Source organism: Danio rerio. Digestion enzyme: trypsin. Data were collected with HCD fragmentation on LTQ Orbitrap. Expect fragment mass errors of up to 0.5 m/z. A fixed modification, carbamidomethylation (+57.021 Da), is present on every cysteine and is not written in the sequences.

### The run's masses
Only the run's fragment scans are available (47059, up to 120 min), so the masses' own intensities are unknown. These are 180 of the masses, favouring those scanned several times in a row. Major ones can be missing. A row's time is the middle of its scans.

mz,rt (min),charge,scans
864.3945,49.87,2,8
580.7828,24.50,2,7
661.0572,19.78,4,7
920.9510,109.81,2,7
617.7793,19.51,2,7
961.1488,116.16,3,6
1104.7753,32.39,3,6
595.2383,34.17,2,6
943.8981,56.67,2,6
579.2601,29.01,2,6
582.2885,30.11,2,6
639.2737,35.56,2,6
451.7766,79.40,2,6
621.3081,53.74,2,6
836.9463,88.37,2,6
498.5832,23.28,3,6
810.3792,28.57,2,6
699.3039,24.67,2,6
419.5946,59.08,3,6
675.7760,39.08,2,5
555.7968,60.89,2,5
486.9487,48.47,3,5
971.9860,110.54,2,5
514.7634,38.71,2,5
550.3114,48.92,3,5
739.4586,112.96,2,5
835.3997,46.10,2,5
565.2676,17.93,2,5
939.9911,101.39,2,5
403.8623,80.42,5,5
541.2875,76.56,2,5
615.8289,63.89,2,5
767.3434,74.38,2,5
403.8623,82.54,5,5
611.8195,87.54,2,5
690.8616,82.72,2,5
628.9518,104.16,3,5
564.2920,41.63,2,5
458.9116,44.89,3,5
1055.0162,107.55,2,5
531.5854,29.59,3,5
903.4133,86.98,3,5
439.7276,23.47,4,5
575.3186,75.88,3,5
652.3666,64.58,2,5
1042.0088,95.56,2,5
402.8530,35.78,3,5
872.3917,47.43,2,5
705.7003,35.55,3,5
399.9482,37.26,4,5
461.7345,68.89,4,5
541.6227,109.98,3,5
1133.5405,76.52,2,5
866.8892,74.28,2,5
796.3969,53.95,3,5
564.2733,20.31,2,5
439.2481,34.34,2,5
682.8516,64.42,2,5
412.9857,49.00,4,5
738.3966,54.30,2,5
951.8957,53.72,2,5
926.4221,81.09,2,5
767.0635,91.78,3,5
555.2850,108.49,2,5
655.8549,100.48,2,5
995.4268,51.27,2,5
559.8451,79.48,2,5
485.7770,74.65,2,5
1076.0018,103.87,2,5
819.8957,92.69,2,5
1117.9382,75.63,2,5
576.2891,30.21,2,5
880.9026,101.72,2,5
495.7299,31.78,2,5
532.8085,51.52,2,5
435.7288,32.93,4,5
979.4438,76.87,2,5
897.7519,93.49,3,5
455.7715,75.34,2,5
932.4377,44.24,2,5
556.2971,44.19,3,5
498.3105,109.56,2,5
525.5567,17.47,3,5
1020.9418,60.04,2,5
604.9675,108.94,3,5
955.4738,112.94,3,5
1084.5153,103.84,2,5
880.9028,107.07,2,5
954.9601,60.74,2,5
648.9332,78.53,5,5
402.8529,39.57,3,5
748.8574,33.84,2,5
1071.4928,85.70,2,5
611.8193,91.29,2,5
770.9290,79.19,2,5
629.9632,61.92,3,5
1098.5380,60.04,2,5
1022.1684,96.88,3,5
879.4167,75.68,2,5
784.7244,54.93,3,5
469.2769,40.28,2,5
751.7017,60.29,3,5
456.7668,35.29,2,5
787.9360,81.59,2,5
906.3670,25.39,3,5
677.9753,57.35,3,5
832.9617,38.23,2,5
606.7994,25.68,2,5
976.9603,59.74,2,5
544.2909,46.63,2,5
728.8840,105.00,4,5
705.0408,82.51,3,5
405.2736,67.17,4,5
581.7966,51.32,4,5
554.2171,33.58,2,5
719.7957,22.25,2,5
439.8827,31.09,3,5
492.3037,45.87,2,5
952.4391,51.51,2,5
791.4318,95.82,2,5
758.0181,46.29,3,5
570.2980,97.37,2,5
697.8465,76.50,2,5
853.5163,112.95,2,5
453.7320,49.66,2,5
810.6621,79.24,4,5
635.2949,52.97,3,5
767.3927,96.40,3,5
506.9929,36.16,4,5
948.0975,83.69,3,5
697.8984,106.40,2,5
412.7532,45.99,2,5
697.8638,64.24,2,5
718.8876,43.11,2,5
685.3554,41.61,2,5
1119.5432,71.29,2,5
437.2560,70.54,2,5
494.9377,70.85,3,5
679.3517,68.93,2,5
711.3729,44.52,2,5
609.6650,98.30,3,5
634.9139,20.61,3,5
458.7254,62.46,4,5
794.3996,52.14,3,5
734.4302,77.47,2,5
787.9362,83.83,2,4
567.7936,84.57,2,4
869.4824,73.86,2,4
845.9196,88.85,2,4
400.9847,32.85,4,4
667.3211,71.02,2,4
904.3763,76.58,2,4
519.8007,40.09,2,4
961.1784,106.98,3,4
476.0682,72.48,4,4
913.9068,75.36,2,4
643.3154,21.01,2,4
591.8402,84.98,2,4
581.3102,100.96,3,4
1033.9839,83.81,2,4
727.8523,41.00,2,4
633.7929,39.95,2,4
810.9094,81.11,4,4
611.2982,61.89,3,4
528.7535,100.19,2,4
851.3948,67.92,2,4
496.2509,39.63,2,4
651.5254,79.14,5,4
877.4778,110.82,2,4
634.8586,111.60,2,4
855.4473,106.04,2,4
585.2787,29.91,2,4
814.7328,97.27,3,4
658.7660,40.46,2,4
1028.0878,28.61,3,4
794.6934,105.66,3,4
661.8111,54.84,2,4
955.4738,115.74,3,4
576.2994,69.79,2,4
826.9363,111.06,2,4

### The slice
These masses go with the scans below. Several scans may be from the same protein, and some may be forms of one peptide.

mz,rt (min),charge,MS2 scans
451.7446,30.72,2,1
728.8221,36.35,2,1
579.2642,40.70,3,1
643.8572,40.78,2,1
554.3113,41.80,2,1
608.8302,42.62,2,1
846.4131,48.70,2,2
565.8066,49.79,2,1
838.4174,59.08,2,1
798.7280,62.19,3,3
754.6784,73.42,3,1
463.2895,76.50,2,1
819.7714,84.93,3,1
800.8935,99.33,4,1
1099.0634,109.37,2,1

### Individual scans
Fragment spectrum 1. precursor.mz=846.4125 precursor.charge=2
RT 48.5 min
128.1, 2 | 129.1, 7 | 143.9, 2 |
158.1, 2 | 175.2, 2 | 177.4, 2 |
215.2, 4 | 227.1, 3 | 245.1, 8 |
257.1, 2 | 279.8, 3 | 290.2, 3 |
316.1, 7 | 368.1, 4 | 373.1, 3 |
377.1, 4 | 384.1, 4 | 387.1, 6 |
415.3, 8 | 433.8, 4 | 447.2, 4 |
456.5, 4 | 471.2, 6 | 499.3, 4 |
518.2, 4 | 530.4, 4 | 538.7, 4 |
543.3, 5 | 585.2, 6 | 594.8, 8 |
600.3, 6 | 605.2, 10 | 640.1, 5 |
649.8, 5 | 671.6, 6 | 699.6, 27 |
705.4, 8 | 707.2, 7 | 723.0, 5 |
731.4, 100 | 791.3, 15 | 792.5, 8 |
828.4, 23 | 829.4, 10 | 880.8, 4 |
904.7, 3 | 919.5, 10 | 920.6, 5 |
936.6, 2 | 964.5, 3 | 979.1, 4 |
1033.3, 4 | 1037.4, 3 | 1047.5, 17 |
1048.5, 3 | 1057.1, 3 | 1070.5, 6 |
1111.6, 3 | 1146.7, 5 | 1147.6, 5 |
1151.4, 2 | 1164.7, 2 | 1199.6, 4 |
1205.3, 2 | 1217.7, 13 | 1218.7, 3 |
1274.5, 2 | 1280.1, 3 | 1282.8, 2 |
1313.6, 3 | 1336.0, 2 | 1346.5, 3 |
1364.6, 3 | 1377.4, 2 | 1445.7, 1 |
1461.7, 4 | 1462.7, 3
First choice: MVPM[Oxidation]AVQQSVSAANSR
ID confidence: almost certain
Peak labels: 158.1 y1-NH3; 175.2 y1; 245.1 y2-NH3; 605.2 y6; 731.4 y14²⁺; 791.3 y8; 792.5 y8 isotope; 919.5 y9; 920.6 y9 isotope; 1047.5 y10; 1048.5 y10 isotope; 1070.5 b10-NH3; 1199.6 y12-H2O; 1217.7 y12; 1218.7 y12 isotope; 1364.6 y13; 1461.7 y14; 1462.7 y14 isotope

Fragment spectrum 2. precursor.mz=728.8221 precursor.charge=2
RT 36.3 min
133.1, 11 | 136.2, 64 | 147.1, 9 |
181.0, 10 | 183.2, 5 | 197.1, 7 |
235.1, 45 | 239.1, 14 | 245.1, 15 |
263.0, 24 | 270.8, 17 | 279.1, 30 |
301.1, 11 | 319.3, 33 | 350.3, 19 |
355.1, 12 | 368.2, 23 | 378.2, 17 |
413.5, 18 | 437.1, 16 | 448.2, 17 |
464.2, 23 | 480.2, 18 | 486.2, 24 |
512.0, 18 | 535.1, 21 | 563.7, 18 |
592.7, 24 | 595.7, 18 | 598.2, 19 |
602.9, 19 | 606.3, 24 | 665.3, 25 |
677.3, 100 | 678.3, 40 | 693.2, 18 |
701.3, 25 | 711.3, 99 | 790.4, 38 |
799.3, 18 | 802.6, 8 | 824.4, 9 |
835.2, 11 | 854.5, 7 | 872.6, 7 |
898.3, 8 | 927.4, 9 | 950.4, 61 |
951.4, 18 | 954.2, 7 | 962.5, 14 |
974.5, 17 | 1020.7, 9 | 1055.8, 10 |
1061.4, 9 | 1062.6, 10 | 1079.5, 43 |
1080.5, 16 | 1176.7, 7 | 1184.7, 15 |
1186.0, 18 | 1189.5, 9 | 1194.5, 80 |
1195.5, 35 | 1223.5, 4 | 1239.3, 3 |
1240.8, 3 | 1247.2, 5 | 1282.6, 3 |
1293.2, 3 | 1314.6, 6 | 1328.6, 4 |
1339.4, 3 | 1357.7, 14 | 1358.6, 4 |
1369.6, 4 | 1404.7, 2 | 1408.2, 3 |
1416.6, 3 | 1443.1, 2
First choice: VYDECIAASEGSR
ID confidence: almost certain
Peak labels: 136.2 imm(Y); 235.1 a2; 245.1 b2-H2O or y2-NH3; 263.0 b2; 301.1 y3-H2O; 319.3 y3; 350.3 a3; 378.2 b3; 448.2 y4; 535.1 y5; 606.3 y6; 677.3 y7; 678.3 y7 isotope; 790.4 y8; 950.4 y9; 951.4 y9 isotope; 1061.4 y10-H2O; 1079.5 y10; 1080.5 y10 isotope; 1194.5 y11; 1282.6 b12; 1339.4 y12-H2O

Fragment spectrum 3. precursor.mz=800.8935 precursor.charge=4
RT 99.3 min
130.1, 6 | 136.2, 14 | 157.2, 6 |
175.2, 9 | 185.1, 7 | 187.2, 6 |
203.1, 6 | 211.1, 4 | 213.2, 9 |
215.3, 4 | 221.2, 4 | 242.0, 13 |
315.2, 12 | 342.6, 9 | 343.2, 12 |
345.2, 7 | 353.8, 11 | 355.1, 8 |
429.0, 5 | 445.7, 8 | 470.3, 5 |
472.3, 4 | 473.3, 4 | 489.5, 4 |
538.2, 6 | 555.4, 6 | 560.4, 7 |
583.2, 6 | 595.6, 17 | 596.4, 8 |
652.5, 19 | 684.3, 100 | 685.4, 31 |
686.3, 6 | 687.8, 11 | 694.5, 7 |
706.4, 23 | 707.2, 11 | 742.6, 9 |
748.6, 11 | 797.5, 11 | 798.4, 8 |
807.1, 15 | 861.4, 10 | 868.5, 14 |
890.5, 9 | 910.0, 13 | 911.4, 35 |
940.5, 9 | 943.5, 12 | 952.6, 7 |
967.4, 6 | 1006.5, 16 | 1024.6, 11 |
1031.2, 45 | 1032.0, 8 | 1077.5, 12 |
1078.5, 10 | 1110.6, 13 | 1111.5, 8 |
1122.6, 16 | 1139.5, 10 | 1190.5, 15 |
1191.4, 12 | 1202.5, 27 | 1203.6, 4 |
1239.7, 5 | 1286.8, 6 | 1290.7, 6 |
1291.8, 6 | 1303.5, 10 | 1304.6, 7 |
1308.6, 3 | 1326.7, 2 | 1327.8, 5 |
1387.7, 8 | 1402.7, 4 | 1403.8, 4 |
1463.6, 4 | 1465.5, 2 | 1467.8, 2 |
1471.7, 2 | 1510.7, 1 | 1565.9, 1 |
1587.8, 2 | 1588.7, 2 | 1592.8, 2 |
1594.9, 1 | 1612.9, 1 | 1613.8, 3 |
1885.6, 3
First choice: YTAHCEMIALLCKPEN[Deamidated]ELSAAIPSANPAK
ID confidence: more likely than not
Close rivals: YTAHCEMIALLCKPENELSAAIPSANPAK isolated at M+1 (less likely)
Peak labels, taking the likeliest candidate: 130.1 y1-NH3; 215.3 y4²⁺; 315.2 y3; 470.3 y10²⁺; 473.3 b4; 652.5 b11²⁺; 684.3 y7; 685.4 y7 isotope; 797.5 y8; 868.5 y9; 940.5 y18-H2O²⁺; 1006.5 b8 or y19²⁺; 1031.2 b17²⁺; 1077.5 b9; 1078.5 b9 isotope; 1122.6 y12-NH3 or b19-H2O²⁺; 1139.5 y12; 1190.5 b10; 1191.4 b10 isotope; 1202.5 b21²⁺; 1303.5 b11; 1304.6 b11 isotope; 1463.6 b12

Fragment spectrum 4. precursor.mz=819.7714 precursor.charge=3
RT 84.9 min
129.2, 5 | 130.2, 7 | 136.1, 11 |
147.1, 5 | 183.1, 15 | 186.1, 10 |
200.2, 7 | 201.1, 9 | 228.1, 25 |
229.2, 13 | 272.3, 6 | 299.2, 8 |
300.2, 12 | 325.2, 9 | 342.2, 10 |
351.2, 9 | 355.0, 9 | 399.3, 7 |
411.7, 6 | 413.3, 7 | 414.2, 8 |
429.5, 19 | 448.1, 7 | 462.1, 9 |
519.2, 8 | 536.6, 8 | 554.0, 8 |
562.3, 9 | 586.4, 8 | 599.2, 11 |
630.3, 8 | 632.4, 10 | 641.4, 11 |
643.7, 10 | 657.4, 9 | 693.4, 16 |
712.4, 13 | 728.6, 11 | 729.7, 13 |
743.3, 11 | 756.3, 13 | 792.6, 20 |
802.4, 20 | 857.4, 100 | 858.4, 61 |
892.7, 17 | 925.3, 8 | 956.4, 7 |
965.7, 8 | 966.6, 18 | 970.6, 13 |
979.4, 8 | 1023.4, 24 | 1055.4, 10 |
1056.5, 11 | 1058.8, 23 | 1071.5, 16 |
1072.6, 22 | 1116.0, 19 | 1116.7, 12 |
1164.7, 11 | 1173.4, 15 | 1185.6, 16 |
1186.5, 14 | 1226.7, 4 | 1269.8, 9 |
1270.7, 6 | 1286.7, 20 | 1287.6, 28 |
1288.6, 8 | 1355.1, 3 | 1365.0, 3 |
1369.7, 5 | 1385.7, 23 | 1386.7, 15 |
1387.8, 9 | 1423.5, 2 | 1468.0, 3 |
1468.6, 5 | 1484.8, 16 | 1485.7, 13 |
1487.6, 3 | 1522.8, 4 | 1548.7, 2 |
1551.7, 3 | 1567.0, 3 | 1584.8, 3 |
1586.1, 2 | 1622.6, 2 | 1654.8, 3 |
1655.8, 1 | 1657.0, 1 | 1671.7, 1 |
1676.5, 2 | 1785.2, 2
First choice: INNANFEAVVVTNTIPQEDKIK
ID confidence: almost certain
Peak labels: 129.2 y1-H2O; 147.1 y1; 200.2 a2; 228.1 b2; 325.2 b3-NH3; 342.2 b3; 413.3 b4; 429.5 y7²⁺ or y11³⁺; 586.4 b11²⁺; 632.4 y5; 657.4 b6-NH3; 693.4 y12²⁺; 743.3 y13²⁺ or y6-NH3; 792.6 y14²⁺; 857.4 y7; 858.4 y7 isotope; 892.7 y16²⁺; 956.4 b9-NH3; 970.6 y8; 1023.4 y18²⁺; 1055.4 b10-NH3; 1058.8 y19²⁺; 1071.5 y9; 1072.6 b10; 1116.0 y20²⁺; 1185.6 y10; 1186.5 y10 isotope; 1286.7 y11; 1369.7 b13-NH3; 1385.7 y12; 1484.8 y13; 1485.7 y13 isotope; 1487.6 b14

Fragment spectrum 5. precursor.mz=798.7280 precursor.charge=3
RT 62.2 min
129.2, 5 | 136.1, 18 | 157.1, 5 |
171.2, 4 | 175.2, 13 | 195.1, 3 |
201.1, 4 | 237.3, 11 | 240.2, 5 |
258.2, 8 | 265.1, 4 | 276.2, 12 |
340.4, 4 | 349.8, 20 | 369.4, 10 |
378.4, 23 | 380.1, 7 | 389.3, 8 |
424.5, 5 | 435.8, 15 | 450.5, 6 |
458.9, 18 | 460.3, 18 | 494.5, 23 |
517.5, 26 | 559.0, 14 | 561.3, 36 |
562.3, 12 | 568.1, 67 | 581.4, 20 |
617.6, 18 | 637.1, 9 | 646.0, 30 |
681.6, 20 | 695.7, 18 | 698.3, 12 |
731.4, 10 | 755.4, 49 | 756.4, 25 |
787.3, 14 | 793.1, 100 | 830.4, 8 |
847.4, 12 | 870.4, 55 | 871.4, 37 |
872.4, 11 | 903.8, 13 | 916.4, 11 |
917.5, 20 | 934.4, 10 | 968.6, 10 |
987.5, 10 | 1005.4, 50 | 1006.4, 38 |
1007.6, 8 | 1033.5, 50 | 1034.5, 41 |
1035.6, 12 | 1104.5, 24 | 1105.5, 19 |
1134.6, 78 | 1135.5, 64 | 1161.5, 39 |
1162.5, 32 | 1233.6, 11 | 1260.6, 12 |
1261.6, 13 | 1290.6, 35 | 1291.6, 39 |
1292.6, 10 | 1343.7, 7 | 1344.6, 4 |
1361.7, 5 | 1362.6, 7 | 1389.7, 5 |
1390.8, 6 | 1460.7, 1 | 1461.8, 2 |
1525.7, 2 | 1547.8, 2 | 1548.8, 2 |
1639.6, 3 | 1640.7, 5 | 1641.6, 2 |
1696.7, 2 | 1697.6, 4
First choice: unassigned

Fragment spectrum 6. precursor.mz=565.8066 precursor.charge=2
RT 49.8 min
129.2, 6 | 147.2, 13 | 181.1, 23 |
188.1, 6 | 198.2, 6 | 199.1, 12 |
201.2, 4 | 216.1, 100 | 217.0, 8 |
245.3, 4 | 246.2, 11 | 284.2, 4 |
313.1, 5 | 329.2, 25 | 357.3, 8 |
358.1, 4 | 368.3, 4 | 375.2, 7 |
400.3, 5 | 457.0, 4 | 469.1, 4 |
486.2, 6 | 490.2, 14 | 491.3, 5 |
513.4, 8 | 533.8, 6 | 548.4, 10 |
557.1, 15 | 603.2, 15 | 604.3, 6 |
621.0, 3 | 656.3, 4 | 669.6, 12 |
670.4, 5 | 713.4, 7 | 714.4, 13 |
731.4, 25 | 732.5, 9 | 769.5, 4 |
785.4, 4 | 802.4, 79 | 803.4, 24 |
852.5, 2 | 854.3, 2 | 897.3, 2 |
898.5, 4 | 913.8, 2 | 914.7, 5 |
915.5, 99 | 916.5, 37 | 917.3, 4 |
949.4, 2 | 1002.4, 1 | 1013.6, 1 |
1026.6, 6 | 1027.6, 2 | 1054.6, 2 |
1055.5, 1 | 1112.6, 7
First choice: SQLAQLDEVK
ID confidence: almost certain
Peak labels: 129.2 y1-H2O; 147.2 y1; 188.1 a2; 198.2 b2-H2O; 199.1 b2-NH3; 216.1 b2; 246.2 y2; 329.2 b3; 357.3 y6-H2O²⁺ or y3-H2O; 375.2 y3; 400.3 b4; 490.2 y4; 491.3 y4 isotope; 557.1 prec-H2O²⁺; 603.2 y5; 604.3 y5 isotope; 713.4 y6-H2O; 714.4 y6-NH3; 731.4 y6; 732.5 y6 isotope; 785.4 y7-NH3; 802.4 y7; 803.4 y7 isotope; 898.5 y8-NH3; 915.5 y8; 916.5 y8 isotope; 1026.6 y9-NH3; 1027.6 y9-NH3 isotope

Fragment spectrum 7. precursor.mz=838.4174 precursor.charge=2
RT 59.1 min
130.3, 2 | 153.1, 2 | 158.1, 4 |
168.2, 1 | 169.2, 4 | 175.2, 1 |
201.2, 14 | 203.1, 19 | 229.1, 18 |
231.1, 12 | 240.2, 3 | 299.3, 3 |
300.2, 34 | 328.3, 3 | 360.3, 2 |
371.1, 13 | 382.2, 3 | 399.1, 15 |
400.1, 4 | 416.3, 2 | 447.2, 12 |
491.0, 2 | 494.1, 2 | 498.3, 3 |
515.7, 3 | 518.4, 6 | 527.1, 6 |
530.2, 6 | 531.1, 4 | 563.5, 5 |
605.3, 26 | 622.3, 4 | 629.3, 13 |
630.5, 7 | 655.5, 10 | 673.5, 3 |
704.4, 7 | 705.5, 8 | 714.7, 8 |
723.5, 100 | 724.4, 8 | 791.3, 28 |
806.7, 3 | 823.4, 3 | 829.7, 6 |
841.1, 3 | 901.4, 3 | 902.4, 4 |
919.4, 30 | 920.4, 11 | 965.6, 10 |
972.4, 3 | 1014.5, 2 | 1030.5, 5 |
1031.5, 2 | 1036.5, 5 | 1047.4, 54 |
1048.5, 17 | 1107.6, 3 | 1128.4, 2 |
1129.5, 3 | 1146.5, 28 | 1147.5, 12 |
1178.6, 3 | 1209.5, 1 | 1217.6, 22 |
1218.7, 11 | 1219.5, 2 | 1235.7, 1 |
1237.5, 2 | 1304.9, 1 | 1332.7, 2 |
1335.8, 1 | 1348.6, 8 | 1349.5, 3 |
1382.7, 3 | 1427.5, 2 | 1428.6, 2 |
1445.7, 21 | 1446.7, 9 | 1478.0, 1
Against scan 1, the neutral mass is about 15.99 Da lighter. Recurring here: scan 1's y1, y6, y8, y9, y10 and y12. Shifted by that mass, divided by the ion's charge: that scan's y13 to 1348.6, y14 to 1445.7, y14²⁺ to 723.5.
First choice: MVPMAVQQSVSAANSR
ID confidence: almost certain
Peak labels: 158.1 y1-NH3; 175.2 y1; 203.1 a2; 231.1 b2; 300.2 a3; 447.2 y4; 518.4 y5; 530.2 b5; 605.3 y6; 629.3 b6; 630.5 b6 isotope; 704.4 y7; 723.5 y14²⁺; 791.3 y8; 901.4 y9-H2O; 902.4 y9-NH3; 919.4 y9; 920.4 y9 isotope; 972.4 b9; 1030.5 y10-NH3; 1031.5 y10-NH3 isotope; 1047.4 y10; 1048.5 y10 isotope; 1129.5 y11-NH3; 1146.5 y11; 1147.5 y11 isotope; 1217.6 y12; 1218.7 y12 isotope; 1348.6 y13; 1349.5 y13 isotope; 1428.6 y14-NH3; 1445.7 y14; 1446.7 y14 isotope

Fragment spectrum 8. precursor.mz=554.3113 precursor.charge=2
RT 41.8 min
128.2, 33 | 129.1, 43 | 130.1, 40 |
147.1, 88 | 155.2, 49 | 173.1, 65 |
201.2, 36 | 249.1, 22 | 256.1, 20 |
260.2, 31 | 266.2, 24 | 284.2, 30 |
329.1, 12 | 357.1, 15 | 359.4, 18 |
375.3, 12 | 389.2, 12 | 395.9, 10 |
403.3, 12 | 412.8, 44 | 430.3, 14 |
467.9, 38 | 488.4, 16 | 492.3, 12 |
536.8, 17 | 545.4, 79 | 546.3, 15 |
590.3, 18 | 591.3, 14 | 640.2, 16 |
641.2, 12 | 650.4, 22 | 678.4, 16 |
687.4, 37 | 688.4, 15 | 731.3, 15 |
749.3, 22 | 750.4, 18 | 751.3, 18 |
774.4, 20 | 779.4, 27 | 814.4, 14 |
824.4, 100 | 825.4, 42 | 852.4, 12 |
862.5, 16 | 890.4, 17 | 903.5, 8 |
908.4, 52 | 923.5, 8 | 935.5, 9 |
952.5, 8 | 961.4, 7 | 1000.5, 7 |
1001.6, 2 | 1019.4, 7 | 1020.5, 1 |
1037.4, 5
First choice: [Acetyl]-LQHAQELVK
ID confidence: about even
Peak labels: 128.2 a1; 129.1 y1-H2O; 147.1 y1; 256.1 a2; 266.2 b2-H2O; 284.2 b2; 359.4 y3; 375.3 b6²⁺; 403.3 b3-H2O; 412.8 y7²⁺; 488.4 y4; 492.3 b4; 545.4 prec-H2O²⁺; 687.4 y6; 688.4 y6 isotope; 731.3 b6-H2O; 749.3 b6; 824.4 y7; 825.4 y7 isotope; 862.5 b7; 935.5 y8-NH3; 952.5 y8; 961.4 b8

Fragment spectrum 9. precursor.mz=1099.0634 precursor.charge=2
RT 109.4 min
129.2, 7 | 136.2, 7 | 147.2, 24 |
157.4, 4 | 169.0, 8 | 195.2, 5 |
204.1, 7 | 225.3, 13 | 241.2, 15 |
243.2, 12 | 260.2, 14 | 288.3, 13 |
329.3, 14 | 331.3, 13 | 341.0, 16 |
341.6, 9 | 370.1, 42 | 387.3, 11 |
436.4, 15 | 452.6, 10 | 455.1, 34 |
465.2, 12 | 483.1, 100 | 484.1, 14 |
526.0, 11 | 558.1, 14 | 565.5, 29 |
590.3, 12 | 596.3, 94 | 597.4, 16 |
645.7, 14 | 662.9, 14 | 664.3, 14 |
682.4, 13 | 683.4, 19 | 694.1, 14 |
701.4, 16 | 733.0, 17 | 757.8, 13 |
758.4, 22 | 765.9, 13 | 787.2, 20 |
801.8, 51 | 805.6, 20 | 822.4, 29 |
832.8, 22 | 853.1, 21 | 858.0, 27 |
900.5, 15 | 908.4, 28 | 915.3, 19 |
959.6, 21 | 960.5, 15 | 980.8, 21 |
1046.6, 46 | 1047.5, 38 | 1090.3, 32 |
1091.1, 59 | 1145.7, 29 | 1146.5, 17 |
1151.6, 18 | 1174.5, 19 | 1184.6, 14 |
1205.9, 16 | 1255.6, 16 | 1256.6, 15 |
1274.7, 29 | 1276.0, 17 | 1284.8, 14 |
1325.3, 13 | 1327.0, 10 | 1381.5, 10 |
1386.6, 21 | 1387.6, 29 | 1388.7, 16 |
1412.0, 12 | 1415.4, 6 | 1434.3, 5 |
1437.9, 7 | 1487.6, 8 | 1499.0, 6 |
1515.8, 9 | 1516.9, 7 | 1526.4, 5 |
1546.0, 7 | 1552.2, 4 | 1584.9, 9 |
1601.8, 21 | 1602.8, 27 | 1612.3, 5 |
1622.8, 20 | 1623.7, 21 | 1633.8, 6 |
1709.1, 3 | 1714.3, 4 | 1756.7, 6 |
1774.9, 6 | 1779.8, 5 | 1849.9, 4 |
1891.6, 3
First choice: [Gln->pyro-Glu]-QEELLSQIQVSHQEFSALK
ID confidence: almost certain
Peak labels: 129.2 y1-H2O; 147.2 y1; 241.2 b2; 243.2 y2-NH3; 260.2 y2; 331.3 y3; 370.1 b3; 465.2 b4-H2O; 483.1 b4; 484.1 b4 isotope; 596.3 b5; 597.4 b5 isotope; 683.4 b6; 694.1 y12²⁺; 801.8 y14²⁺; 822.4 y7; 858.0 y15²⁺; 959.6 y8; 960.5 y8 isotope; 1046.6 y9; 1047.5 y9 isotope; 1090.3 prec-H2O²⁺; 1145.7 y10; 1146.5 y10 isotope; 1151.6 b10; 1601.8 y14; 1779.8 b15; 1849.9 b16-NH3

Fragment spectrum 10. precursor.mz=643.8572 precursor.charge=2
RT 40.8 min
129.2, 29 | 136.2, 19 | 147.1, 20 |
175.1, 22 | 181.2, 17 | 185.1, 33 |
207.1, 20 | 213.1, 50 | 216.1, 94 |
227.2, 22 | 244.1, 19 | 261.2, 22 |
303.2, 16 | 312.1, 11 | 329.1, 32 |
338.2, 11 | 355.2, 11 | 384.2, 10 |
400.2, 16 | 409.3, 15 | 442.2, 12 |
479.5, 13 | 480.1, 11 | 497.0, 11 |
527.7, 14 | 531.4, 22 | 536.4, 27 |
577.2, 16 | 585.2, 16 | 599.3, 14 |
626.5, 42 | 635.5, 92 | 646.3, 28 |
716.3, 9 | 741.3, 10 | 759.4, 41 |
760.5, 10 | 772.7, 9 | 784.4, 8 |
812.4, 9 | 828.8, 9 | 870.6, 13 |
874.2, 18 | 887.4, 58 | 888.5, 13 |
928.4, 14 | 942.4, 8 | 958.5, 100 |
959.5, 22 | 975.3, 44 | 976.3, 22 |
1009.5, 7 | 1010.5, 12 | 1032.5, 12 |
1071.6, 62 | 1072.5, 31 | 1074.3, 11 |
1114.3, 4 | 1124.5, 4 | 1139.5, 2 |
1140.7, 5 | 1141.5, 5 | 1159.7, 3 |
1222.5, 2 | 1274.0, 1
Against scan 6, the neutral mass is about 156.10 Da heavier. Shared peaks include that scan's b2, b3 and b4. Moved by the same mass: that scan's y1 to 303.2 (y2 here), y3 to 531.4 (y4 here), y4 to 646.3 (y5 here), y5 to 759.4 (y6 here), y6 to 887.4 (y7 here).
First choice: SQLAQLDEVKR
ID confidence: almost certain
Peak labels: 175.1 y1; 216.1 b2; 303.2 y2; 312.1 b3-NH3; 329.1 b3; 384.2 y3-H2O; 400.2 b4; 531.4 y4; 536.4 y9²⁺; 646.3 y5; 759.4 y6; 760.5 y6 isotope; 887.4 y7; 888.5 y7 isotope; 958.5 y8; 959.5 y8 isotope; 1071.6 y9; 1072.5 y9 isotope

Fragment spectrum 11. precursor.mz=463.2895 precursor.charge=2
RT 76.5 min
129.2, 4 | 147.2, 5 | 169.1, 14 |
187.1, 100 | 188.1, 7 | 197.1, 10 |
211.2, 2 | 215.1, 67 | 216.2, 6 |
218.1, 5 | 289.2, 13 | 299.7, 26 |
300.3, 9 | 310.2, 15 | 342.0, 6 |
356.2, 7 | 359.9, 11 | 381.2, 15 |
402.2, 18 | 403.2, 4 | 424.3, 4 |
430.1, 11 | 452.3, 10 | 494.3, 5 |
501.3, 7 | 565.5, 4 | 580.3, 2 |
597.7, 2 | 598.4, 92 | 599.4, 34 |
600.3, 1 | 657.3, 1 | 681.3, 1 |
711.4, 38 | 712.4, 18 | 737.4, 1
First choice: DVLPVLAAK
ID confidence: almost certain
Peak labels: 129.2 y1-H2O; 147.2 y1; 187.1 a2; 197.1 b2-H2O; 215.1 b2; 218.1 y2; 289.2 y3; 299.7 y6²⁺; 310.2 b3-H2O; 356.2 y7²⁺; 402.2 y4; 403.2 y4 isotope; 501.3 y5; 580.3 y6-H2O; 598.4 y6; 599.4 y6 isotope; 711.4 y7; 712.4 y7 isotope

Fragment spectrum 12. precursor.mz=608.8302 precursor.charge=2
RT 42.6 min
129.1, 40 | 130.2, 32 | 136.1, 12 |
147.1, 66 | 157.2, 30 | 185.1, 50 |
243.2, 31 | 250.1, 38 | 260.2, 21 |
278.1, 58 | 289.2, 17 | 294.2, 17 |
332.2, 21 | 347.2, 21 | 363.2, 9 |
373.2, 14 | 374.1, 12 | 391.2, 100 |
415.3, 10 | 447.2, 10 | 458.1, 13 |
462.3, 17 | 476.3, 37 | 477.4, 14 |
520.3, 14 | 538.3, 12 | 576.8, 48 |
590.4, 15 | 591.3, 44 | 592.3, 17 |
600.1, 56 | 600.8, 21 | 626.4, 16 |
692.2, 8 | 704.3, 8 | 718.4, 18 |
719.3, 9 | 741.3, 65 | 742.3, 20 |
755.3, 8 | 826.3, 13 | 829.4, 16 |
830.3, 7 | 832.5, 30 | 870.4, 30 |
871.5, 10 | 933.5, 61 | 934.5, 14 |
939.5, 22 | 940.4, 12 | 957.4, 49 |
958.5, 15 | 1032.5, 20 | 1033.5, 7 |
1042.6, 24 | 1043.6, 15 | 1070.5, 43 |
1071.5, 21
First choice: NREILDESLK
ID confidence: almost certain
Peak labels: 129.1 y1-H2O; 147.1 y1; 243.2 a2; 260.2 y2; 347.2 y3; 476.3 y4; 477.4 y4 isotope; 591.3 y5; 592.3 y5 isotope; 600.1 prec-H2O²⁺; 626.4 b5; 704.3 y6; 741.3 b6; 742.3 b6 isotope; 870.4 b7; 871.5 b7 isotope; 939.5 b8-H2O; 957.4 b8; 958.5 b8 isotope; 1042.6 a9; 1070.5 b9; 1071.5 b9 isotope

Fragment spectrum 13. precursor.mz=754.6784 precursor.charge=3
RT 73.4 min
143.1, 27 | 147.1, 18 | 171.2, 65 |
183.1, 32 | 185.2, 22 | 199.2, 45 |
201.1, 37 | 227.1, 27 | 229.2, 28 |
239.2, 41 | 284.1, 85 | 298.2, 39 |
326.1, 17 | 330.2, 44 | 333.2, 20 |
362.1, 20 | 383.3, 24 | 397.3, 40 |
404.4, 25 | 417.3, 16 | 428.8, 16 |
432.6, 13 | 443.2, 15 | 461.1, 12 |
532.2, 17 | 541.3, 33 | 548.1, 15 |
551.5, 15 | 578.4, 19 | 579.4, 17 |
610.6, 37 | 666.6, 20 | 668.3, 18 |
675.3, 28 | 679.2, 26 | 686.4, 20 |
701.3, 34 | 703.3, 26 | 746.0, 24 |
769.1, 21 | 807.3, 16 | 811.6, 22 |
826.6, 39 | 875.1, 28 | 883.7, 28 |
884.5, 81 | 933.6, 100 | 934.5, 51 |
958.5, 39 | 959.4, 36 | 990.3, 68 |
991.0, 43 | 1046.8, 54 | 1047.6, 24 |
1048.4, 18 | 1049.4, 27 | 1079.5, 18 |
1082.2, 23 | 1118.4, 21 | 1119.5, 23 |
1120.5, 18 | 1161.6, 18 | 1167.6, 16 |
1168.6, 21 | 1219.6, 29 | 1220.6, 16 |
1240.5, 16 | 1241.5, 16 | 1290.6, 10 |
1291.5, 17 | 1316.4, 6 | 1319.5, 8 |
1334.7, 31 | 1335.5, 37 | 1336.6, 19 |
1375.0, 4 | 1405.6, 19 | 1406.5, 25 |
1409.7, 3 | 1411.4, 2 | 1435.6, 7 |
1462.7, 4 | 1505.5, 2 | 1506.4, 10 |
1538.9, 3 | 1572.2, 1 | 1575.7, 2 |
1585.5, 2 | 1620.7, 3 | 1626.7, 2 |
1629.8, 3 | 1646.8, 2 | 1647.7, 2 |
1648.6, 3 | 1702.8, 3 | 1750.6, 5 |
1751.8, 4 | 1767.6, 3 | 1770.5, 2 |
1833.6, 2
First choice: VAILVDDMADTCGTVCHAADK
ID confidence: almost certain
Peak labels: 143.1 a2; 147.1 y1; 171.2 b2; 199.2 b4²⁺; 333.2 y3; 397.3 b4; 541.3 y5; 551.5 y15³⁺ or y10-NH3²⁺; 610.6 y11²⁺; 701.3 y6; 703.3 y13²⁺; 769.1 y14²⁺; 826.6 y15²⁺; 933.6 y17²⁺; 958.5 y9; 990.3 y18²⁺; 1046.8 y19²⁺; 1049.4 b20-H2O²⁺; 1082.2 y20²⁺; 1118.4 y10; 1219.6 y11; 1220.6 y11 isotope; 1334.7 y12; 1405.6 y13; 1462.7 b14

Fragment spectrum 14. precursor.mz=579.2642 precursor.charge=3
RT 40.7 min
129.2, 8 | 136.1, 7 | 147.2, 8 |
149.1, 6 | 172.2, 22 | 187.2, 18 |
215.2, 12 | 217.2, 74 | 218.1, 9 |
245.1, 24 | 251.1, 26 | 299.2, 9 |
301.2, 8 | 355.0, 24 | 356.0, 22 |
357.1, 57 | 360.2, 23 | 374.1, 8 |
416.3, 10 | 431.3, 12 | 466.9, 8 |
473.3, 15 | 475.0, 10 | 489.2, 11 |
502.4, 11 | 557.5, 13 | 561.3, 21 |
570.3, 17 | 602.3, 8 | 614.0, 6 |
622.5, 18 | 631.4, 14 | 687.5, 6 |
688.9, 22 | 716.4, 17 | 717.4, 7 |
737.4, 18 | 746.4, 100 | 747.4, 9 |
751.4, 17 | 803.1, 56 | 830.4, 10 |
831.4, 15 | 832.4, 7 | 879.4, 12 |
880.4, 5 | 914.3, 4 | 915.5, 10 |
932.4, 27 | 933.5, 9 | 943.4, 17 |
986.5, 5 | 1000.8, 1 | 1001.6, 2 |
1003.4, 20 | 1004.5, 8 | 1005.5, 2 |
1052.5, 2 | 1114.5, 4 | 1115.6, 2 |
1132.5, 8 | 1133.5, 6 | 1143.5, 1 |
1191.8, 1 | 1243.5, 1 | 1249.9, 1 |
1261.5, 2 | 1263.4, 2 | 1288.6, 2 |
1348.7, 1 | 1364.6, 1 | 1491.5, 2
First choice: MLDDEEATDNELRGK
ID confidence: almost certain
Peak labels: 129.2 y1-H2O; 147.2 y1; 187.2 y2-NH3; 217.2 a2; 245.1 b2; 360.2 b3 or y3; 416.3 y7²⁺; 466.9 y8²⁺; 473.3 y4; 502.4 y9²⁺; 602.3 y5; 622.5 y11-H2O²⁺; 631.4 y11²⁺; 688.9 b12²⁺ or y12²⁺; 716.4 y6; 717.4 y6 isotope; 737.4 y13-H2O²⁺; 746.4 y13²⁺; 803.1 y14²⁺; 831.4 y7; 832.4 y7 isotope; 915.5 y8-NH3; 932.4 y8; 933.5 y8 isotope; 986.5 y9-NH3; 1003.4 y9; 1004.5 y9 isotope; 1114.5 y10-H2O; 1115.6 y10-H2O isotope; 1132.5 y10; 1133.5 y10 isotope; 1263.4 b11

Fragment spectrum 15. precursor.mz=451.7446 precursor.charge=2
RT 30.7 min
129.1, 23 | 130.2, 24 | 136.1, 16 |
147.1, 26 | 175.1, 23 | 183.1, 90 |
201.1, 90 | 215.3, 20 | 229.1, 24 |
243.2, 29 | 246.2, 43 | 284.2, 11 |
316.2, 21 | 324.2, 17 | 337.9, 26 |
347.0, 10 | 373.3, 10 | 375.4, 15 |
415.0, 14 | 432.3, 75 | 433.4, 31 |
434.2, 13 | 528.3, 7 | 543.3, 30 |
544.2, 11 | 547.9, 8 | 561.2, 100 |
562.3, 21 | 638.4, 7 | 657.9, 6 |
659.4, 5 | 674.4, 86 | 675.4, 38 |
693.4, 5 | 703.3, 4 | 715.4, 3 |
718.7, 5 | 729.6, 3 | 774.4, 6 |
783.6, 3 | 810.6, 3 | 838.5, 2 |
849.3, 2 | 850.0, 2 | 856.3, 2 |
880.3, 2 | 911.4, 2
First choice: EVLEGEVK
ID confidence: almost certain
Peak labels: 129.1 y1-H2O; 147.1 y1; 201.1 a2; 229.1 b2; 246.2 y2; 324.2 b3-H2O; 337.9 y6²⁺; 375.4 y3; 432.3 y4; 528.3 b5; 543.3 y5-H2O; 561.2 y5; 562.3 y5 isotope; 674.4 y6; 675.4 y6 isotope

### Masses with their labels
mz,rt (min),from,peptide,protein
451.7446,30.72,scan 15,EVLEGEVK,pdcd6ip
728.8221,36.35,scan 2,VYDECIAASEGSR,crtap
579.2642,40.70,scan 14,MLDDEEATDNELRGK,pdcd6ip
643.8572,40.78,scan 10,SQLAQLDEVKR,pdcd6ip
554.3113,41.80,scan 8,[Acetyl]-LQHAQELVK (uncertain),"pdcd6ip, if the peptide is right"
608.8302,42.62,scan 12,NREILDESLK,pdcd6ip
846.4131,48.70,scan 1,MVPM[Oxidation]AVQQSVSAANSR,pdcd6ip
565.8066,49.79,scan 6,SQLAQLDEVK,pdcd6ip
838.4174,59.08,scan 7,MVPMAVQQSVSAANSR,pdcd6ip
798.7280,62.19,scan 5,not assigned,-
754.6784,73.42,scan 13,VAILVDDMADTCGTVCHAADK,prps1a
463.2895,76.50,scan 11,DVLPVLAAK,pdcd6ip
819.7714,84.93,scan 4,INNANFEAVVVTNTIPQEDKIK,prps1a
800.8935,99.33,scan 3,YTAHCEMIALLCKPEN[Deamidated]ELSAAIPSANPAK (uncertain),pdcd6ip
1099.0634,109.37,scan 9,[Gln->pyro-Glu]-QEELLSQIQVSHQEFSALK,pdcd6ip

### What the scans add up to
- Scans 1, 3, 6, 7, 9, 10, 11, 12, 14 and 15: 9 peptides of Programmed cell death 6-interacting protein (pdcd6ip, A0A8M2B6D5). These scans cover residues 242-250, 360-375, 449-473, 515-543, 556-566, 569-576 and 624-642 of its 871 residues. Scan 8 may belong here too.
- Scans 4 and 13: 2 peptides of Ribose-phosphate pyrophosphokinase 1 (prps1a, Q4KME9). These scans cover residues 217-237 and 263-284 of its 320 residues.